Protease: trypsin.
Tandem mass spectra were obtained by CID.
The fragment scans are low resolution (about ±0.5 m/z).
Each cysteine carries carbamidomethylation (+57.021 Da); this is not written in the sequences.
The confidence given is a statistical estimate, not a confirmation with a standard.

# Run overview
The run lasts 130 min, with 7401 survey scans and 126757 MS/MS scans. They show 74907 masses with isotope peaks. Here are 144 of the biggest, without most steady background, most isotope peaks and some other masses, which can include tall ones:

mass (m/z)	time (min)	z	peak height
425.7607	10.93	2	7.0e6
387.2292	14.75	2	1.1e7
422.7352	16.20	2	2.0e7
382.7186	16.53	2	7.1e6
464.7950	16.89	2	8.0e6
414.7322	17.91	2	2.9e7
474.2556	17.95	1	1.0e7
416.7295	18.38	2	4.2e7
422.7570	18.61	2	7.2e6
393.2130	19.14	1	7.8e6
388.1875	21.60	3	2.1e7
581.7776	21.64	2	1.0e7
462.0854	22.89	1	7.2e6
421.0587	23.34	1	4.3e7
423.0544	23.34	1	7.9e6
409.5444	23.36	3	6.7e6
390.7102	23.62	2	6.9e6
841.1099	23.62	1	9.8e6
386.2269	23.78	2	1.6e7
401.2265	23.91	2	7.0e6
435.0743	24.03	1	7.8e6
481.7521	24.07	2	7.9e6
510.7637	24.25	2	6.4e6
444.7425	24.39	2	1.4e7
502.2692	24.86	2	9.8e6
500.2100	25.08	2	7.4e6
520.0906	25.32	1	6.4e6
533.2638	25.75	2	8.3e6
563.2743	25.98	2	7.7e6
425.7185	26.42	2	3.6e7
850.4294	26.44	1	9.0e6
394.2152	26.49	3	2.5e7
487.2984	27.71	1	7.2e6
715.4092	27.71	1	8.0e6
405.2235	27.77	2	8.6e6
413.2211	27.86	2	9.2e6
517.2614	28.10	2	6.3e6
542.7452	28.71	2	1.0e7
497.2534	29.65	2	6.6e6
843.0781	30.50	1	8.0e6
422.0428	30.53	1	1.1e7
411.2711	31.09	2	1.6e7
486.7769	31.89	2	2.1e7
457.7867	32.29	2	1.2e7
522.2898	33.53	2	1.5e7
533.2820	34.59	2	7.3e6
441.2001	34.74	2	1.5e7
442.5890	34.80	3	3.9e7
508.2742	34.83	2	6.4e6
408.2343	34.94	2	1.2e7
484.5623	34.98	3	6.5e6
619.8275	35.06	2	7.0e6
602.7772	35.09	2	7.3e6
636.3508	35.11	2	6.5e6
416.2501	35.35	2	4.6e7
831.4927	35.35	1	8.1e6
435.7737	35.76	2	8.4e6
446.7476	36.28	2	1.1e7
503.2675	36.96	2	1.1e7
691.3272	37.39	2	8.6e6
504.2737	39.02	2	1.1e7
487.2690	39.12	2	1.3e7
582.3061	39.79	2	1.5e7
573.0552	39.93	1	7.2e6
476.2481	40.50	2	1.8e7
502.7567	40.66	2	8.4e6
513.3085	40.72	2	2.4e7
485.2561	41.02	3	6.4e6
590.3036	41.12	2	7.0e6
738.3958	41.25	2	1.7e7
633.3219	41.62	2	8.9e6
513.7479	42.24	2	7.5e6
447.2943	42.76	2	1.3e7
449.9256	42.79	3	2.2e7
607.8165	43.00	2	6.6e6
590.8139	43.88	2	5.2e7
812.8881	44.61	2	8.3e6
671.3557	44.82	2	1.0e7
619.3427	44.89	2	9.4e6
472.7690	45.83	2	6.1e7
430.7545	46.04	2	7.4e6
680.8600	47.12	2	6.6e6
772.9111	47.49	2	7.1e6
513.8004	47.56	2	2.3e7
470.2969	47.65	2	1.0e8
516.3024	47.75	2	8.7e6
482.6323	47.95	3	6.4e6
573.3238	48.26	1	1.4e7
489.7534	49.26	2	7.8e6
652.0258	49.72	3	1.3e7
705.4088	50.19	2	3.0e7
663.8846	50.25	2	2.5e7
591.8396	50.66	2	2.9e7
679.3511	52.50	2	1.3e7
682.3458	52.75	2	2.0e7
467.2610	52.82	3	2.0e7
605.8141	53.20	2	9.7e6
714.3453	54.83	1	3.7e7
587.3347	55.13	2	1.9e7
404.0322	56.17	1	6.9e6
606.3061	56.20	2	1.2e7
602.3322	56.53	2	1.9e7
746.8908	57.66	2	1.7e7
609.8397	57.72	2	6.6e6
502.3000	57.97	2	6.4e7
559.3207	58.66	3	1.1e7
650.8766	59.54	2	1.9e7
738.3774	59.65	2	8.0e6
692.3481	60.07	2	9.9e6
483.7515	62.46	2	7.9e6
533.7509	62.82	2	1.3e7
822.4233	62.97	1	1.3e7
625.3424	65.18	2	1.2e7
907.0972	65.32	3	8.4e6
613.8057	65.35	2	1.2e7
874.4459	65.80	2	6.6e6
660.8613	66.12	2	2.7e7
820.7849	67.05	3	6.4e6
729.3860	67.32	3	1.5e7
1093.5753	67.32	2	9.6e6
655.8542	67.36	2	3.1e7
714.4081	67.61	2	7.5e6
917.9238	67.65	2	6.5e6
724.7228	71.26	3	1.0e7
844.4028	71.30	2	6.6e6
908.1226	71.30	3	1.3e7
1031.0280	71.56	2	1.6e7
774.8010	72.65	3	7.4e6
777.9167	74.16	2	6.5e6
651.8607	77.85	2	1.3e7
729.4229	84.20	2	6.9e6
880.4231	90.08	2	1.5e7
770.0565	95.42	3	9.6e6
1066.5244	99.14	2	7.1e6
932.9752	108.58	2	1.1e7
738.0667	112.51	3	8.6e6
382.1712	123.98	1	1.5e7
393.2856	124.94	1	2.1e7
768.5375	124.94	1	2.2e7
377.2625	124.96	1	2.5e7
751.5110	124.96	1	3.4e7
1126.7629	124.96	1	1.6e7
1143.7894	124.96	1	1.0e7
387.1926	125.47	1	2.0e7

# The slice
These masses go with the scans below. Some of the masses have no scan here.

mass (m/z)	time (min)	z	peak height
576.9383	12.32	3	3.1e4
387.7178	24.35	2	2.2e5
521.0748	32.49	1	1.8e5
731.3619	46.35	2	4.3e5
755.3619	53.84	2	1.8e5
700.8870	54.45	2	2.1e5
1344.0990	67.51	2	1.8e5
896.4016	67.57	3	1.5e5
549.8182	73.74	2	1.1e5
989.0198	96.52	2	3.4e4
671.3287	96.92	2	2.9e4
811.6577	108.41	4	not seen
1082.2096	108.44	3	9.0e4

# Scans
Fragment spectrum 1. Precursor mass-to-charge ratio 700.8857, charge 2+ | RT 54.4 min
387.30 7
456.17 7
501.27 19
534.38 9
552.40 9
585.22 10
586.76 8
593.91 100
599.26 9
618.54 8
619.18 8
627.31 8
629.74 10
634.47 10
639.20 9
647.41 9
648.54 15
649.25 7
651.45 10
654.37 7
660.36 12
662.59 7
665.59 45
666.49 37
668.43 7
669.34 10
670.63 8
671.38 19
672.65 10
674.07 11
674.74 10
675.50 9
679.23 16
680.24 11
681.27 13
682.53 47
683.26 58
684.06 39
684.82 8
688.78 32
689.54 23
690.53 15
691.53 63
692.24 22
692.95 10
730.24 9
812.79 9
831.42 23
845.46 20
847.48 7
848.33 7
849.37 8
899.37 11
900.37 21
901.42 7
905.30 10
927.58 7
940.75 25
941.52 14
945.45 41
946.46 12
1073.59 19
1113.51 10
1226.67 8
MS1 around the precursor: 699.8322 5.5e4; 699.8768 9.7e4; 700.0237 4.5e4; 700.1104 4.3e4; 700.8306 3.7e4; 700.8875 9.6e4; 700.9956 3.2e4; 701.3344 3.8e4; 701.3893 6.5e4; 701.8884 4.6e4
Sequence: TLLQNCGLNVIR 99%
What each peak is:
m/z 387.30: y3
m/z 456.17: b4
m/z 501.27: y4
m/z 593.91: y10(2+)
m/z 654.37: y6-17
m/z 671.38: y6
m/z 691.53: p-18(2+)
m/z 730.24: b6
m/z 831.42: y7
m/z 900.37: b8
m/z 901.42: b8 isotope
m/z 945.45: y8
m/z 946.46: y8 isotope
m/z 1073.59: y9
m/z 1113.51: b10
m/z 1226.67: b11

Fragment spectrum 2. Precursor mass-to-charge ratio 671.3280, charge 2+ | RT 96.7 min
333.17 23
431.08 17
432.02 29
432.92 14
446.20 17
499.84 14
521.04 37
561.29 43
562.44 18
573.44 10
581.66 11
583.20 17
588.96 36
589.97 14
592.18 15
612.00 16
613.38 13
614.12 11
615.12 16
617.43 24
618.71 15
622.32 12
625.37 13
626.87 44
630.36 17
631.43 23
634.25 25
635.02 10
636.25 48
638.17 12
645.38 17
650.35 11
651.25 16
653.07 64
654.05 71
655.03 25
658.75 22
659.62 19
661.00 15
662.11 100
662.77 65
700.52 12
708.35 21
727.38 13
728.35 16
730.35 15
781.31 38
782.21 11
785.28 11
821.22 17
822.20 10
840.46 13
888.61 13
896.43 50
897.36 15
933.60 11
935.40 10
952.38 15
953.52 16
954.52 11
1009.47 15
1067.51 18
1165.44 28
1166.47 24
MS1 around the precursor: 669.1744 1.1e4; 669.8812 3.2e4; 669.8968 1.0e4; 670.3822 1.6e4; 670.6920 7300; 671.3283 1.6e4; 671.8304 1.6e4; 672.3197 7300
Sequence: NFAIDFLMGGVSA 50%; NFALDFLMGGVSA 50%
What each peak is (best match):
m/z 333.17: b3 or y4
m/z 446.20: b4
m/z 521.04: y6
m/z 561.29: b5
m/z 562.44: b5 isotope
m/z 634.25: y7
m/z 662.11: p-18(2+)
m/z 708.35: b6
m/z 781.31: y8
m/z 782.21: y8 isotope
m/z 896.43: y9
m/z 897.36: y9 isotope
m/z 935.40: b8-17
m/z 952.38: b8
m/z 1009.47: y10 or b9

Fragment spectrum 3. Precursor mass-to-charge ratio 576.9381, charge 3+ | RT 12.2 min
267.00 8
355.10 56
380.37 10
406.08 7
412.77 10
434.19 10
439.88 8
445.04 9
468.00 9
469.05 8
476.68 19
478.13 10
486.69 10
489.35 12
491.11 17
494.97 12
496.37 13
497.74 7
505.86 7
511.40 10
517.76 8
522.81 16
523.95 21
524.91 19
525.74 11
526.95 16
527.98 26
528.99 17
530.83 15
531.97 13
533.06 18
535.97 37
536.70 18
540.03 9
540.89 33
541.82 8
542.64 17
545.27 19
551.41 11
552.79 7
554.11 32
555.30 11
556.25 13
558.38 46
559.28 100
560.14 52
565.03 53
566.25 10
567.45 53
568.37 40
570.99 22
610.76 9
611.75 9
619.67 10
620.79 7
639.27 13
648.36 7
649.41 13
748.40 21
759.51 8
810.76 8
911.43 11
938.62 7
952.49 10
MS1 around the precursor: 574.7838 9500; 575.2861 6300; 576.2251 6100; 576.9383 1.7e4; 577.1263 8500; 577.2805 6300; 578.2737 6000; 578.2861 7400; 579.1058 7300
Sequence: AGGGGHTGATGGAGAGTGTRAS 35%
What each peak is:
m/z 412.77: b11(2+)
m/z 434.19: y4
m/z 476.68: b13(2+)
m/z 491.11: y5
m/z 496.37: b14-18(2+) or y18(3+)
m/z 540.89: b15(2+)
m/z 570.99: p-18(3+)
m/z 649.41: y7
m/z 759.51: y9-18
m/z 952.49: b13

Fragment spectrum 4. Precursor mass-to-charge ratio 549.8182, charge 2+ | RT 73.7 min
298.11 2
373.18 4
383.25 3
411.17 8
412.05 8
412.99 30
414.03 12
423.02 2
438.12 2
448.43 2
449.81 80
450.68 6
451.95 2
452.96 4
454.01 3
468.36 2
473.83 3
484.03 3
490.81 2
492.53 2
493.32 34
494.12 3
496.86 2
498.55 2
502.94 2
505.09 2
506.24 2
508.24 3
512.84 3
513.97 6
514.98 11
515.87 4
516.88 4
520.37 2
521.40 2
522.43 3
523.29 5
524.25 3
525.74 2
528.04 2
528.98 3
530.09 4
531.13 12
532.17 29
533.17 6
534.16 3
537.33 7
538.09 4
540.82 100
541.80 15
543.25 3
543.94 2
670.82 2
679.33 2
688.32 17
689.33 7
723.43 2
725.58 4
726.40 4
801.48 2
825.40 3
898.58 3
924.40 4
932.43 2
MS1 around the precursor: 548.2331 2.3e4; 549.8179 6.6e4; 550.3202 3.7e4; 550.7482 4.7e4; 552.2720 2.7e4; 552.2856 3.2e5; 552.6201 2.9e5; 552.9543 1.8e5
Sequence: (ac)-ASPLPAFVVR 99%
What each peak is:
m/z 298.11: b3
m/z 373.18: y3
m/z 383.25: a4
m/z 411.17: b4
m/z 449.81: y8(2+)
m/z 493.32: y9(2+)
m/z 508.24: b5
m/z 520.37: y4
m/z 540.82: p-18(2+)
m/z 688.32: y6
m/z 689.33: y6 isotope
m/z 726.40: b7
m/z 801.48: y7
m/z 825.40: b8
m/z 898.58: y8
m/z 924.40: b9

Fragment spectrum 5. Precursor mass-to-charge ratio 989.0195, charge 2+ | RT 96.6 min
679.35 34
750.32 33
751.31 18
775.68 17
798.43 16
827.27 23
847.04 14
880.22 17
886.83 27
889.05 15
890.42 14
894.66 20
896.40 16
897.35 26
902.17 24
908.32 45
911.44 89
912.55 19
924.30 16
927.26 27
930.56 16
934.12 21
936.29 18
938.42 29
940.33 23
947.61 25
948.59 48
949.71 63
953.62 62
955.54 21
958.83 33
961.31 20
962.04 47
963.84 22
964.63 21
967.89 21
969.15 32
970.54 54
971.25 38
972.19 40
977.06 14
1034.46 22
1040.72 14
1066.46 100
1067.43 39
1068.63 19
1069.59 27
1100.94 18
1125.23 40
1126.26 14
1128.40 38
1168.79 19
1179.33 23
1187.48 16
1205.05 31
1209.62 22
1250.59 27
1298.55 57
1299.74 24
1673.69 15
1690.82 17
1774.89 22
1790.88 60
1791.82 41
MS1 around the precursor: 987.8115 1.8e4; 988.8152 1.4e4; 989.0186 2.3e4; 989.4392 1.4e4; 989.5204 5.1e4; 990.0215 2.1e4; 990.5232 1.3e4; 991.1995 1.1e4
Sequence: NALLSDIAIGTSAAPTFFPA 90%
What each peak is:
m/z 679.35: y6
m/z 750.32: y7
m/z 751.31: y7 isotope
m/z 798.43: b8
m/z 890.42: y9-18
m/z 908.32: y9
m/z 911.44: b9
m/z 912.55: b9 isotope
m/z 1066.46: y11
m/z 1067.43: y11 isotope
m/z 1069.59: b11
m/z 1209.62: b13-18
m/z 1250.59: y13
m/z 1298.55: b14
m/z 1299.74: b14 isotope
m/z 1790.88: b18

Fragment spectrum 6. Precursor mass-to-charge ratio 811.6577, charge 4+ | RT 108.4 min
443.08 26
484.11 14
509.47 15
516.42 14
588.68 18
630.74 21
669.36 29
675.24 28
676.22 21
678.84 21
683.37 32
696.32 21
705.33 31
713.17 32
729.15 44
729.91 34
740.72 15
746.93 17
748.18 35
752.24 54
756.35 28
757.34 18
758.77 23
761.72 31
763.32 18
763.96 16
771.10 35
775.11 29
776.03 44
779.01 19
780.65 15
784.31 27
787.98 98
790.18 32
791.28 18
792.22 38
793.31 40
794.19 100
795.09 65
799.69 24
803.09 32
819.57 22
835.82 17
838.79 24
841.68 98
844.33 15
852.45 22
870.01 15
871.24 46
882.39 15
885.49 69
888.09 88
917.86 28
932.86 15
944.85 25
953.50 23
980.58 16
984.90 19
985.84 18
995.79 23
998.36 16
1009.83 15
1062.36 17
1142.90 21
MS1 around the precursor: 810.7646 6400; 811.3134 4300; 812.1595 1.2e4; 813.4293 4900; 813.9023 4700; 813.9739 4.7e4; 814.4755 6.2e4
Sequence: ELIEVVSEVDDQLAEAFLNDEPITANELK 90%
What each peak is:
m/z 675.24: y6
m/z 678.84: y12(2+) or b12(2+)
m/z 683.37: b6
m/z 771.10: b14(2+)
m/z 787.98: y14(2+)
m/z 852.45: y15(2+)
m/z 871.24: b16(2+)
m/z 885.49: y8
m/z 888.09: y16(2+)
m/z 944.85: y17(2+) or b17(2+)
m/z 998.36: b9

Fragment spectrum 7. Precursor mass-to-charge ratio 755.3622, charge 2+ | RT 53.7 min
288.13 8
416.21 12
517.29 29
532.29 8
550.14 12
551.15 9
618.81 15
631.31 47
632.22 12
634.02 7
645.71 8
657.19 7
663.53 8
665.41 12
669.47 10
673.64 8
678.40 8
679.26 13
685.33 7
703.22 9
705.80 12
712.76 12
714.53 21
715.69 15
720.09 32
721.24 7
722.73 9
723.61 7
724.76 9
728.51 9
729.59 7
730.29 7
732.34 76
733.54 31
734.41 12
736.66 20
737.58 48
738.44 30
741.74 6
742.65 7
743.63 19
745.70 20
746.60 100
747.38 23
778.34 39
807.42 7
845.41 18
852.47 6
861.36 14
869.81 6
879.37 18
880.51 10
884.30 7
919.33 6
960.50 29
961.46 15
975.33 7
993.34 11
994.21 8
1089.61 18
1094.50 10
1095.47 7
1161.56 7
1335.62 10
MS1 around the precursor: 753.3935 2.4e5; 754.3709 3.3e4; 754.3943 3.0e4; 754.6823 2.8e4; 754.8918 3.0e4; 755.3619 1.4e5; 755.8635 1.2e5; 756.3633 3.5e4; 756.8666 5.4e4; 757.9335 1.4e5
Sequence: GDTFEDITNTQIR 99%
What each peak is:
m/z 288.13: y2
m/z 416.21: y3
m/z 517.29: y4
m/z 532.29: b5-18
m/z 550.14: b5
m/z 618.81: y10(2+)
m/z 631.31: y5
m/z 632.22: y5 isotope
m/z 669.47: y11(2+)
m/z 732.34: y6
m/z 733.54: y6 isotope
m/z 746.60: p-18(2+)
m/z 778.34: b7
m/z 845.41: y7
m/z 861.36: b8-18
m/z 879.37: b8
m/z 880.51: b8 isotope
m/z 960.50: y8
m/z 961.46: y8 isotope
m/z 975.33: b9-18
m/z 993.34: b9
m/z 994.21: b9 isotope
m/z 1089.61: y9
m/z 1094.50: b10
m/z 1095.47: b10 isotope
m/z 1335.62: b12

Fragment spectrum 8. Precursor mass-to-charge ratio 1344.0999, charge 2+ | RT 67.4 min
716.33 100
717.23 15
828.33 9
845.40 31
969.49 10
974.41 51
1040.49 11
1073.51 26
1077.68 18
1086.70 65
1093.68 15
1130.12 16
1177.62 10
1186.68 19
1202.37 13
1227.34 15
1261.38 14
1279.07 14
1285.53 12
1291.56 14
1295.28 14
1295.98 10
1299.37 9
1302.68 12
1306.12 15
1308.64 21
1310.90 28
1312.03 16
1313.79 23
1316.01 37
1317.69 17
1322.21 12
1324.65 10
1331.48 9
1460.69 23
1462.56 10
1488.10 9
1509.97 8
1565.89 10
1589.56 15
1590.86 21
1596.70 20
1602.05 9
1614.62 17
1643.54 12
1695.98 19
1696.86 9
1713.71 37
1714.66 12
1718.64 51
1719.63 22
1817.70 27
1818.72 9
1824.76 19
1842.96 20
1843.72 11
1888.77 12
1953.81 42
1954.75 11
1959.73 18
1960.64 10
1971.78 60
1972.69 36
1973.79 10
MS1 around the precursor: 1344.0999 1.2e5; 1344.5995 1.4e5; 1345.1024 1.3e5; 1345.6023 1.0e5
Sequence: SLDLSPDAAVEEEEEVEEPEVDEK 99%
What each peak is:
m/z 716.33: y6
m/z 717.23: y6 isotope
m/z 828.33: y7-17
m/z 845.40: y7
m/z 969.49: b10
m/z 974.41: y8
m/z 1073.51: y9
m/z 1086.70: y19(2+)
m/z 1130.12: y20(2+)
m/z 1186.68: y21(2+)
m/z 1202.37: y10
m/z 1331.48: y11
m/z 1460.69: y12
m/z 1589.56: y13
m/z 1596.70: b15-18
m/z 1614.62: b15
m/z 1713.71: b16
m/z 1714.66: b16 isotope
m/z 1718.64: y14
m/z 1719.63: y14 isotope
m/z 1817.70: y15
m/z 1818.72: y15 isotope
m/z 1824.76: b17-18
m/z 1842.96: b17
m/z 1888.77: y16
m/z 1953.81: b18-18
m/z 1954.75: b18-18 isotope
m/z 1959.73: y17
m/z 1960.64: y17 isotope
m/z 1971.78: b18
m/z 1972.69: b18 isotope

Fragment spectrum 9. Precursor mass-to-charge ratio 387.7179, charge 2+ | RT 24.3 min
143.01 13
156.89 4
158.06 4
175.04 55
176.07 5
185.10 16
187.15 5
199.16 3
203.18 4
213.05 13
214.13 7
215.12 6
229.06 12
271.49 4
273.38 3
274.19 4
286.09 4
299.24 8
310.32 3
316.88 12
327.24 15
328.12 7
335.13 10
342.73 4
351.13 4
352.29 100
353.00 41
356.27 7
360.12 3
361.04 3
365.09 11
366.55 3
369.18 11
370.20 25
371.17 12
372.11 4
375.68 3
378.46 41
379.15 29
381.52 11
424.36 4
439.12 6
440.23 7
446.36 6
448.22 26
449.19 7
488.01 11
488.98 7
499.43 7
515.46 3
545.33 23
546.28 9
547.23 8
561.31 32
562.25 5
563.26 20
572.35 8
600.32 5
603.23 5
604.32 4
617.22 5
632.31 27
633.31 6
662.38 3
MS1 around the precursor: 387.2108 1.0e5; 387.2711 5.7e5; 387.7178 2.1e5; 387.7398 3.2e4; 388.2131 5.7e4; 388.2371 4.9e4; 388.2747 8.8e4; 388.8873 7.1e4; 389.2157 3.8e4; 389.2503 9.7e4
Sequence: AAALLCR 85%
What each peak is:
m/z 143.01: b2
m/z 175.04: y1
m/z 214.13: b3
m/z 316.88: y5(2+)
m/z 327.24: b4
m/z 335.13: y2
m/z 352.29: y6(2+)
m/z 378.46: p-18(2+)
m/z 440.23: b5
m/z 448.22: y3
m/z 449.19: y3 isotope
m/z 561.31: y4
m/z 562.25: y4 isotope
m/z 572.35: a6
m/z 600.32: b6
m/z 632.31: y5
m/z 633.31: y5 isotope

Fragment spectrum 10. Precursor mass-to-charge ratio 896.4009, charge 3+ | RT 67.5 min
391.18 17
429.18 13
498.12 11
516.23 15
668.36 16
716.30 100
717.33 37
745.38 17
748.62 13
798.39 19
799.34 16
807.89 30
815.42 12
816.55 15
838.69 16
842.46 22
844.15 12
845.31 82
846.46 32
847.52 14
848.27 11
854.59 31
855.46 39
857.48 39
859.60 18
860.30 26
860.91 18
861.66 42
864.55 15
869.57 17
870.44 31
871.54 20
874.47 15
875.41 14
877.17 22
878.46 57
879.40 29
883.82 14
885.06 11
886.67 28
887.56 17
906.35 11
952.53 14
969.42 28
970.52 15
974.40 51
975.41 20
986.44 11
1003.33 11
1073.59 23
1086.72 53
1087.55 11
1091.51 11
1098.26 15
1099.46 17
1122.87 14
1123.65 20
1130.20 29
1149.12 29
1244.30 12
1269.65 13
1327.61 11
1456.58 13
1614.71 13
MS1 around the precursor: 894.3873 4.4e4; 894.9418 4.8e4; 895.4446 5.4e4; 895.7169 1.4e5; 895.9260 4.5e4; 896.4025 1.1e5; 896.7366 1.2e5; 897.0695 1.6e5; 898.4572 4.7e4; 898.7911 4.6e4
The same neutral mass as scan 8, in a different charge state and at about the same time. The peaks in common include scan 8's b10, b15, y6, y7, y8, y9, y19(2+) and y20(2+).
Sequence: SLDLSPDAAVEEEEEVEEPEVDEK 99%
What each peak is:
m/z 391.18: y3
m/z 429.18: b4
m/z 498.12: b5-18
m/z 516.23: b5
m/z 716.30: y6
m/z 717.33: y6 isotope
m/z 807.89: b15(2+)
m/z 845.31: y7
m/z 846.46: y7 isotope
m/z 857.48: b16(2+)
m/z 860.30: y14(2+)
m/z 870.44: b9
m/z 871.54: b9 isotope
m/z 969.42: b10
m/z 970.52: b10 isotope
m/z 974.40: y8
m/z 975.41: y8 isotope
m/z 986.44: b18(2+)
m/z 1073.59: y9
m/z 1086.72: y19(2+)
m/z 1099.46: b20(2+)
m/z 1130.20: y20(2+)
m/z 1149.12: b21(2+)
m/z 1244.30: y22(2+)
m/z 1614.71: b15

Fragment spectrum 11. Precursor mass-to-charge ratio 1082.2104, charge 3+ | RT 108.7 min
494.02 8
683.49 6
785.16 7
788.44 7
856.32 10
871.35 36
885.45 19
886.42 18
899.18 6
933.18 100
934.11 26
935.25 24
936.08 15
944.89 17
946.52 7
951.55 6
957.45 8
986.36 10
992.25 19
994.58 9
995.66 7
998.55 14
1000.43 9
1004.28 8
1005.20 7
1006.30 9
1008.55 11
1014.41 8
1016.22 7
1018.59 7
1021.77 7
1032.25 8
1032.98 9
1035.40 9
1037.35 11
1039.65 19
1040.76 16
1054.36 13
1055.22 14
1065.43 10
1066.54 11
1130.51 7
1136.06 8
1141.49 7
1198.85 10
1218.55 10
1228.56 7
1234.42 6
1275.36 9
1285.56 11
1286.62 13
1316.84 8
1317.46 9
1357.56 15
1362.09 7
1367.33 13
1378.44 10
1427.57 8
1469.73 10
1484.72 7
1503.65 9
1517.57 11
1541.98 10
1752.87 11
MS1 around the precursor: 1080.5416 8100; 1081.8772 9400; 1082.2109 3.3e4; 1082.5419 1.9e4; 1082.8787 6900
Sequence: ELIEVVSEVDDQLAEAFLNDEPITANELK at M+1 80%; ELIEVVSEVDDQLAEAFLN(deam)DEPITANELK 5%
What each peak is (best match):
m/z 683.49: b6
m/z 788.44: y7
m/z 871.35: b16(2+)
m/z 885.45: y8
m/z 944.89: y17(2+) or b17(2+)
m/z 992.25: b18-18(2+)
m/z 998.55: b9
m/z 1008.55: y18(2+)
m/z 1014.41: y9
m/z 1285.56: b23(2+)
m/z 1362.09: b25-18(2+)
m/z 1469.73: b13
m/z 1503.65: y13

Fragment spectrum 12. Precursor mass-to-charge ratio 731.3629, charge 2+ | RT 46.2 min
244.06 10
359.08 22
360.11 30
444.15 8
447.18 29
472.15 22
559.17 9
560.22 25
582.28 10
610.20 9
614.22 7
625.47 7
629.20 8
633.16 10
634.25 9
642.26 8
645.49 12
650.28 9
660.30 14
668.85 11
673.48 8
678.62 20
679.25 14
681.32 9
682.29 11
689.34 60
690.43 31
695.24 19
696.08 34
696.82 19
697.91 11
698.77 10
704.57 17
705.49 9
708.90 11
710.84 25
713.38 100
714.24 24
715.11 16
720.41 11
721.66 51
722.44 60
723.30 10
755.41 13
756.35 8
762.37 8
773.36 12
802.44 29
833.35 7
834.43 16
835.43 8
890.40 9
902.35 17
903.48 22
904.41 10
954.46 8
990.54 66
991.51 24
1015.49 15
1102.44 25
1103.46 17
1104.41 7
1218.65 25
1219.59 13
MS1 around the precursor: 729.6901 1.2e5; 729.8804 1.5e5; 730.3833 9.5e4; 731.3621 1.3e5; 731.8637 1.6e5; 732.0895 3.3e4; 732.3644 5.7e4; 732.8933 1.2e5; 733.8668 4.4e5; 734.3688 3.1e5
Sequence: NEDISTIELSGGAR 99%
What each peak is:
m/z 244.06: b2
m/z 359.08: b3
m/z 360.11: y4
m/z 444.15: a4
m/z 447.18: y5
m/z 472.15: b4
m/z 559.17: b5
m/z 560.22: y6
m/z 642.26: b6-18
m/z 660.30: b6
m/z 689.34: y7
m/z 690.43: y7 isotope
m/z 722.44: p-18(2+)
m/z 755.41: b7-18
m/z 756.35: b7-18 isotope
m/z 773.36: b7
m/z 802.44: y8
m/z 902.35: b8
m/z 903.48: y9
m/z 904.41: y9 isotope
m/z 990.54: y10
m/z 991.51: y10 isotope
m/z 1015.49: b9
m/z 1102.44: b10
m/z 1103.46: b10 isotope
m/z 1218.65: y12
m/z 1219.59: y12 isotope

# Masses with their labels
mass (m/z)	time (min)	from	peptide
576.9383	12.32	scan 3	AGGGGHTGATGGAGAGTGTRAS (only a guess)
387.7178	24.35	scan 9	AAALLCR
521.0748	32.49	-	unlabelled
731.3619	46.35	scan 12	NEDISTIELSGGAR
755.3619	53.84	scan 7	GDTFEDITNTQIR
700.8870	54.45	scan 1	TLLQNCGLNVIR
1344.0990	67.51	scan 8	SLDLSPDAAVEEEEEVEEPEVDEK
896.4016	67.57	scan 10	SLDLSPDAAVEEEEEVEEPEVDEK
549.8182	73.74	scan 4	(ac)-ASPLPAFVVR
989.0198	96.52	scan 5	NALLSDIAIGTSAAPTFFPA
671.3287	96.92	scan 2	NFAIDFLMGGVSA (I or L uncertain)
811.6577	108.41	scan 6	ELIEVVSEVDDQLAEAFLNDEPITANELK
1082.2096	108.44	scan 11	ELIEVVSEVDDQLAEAFLNDEPITANELK at M+1 (uncertain)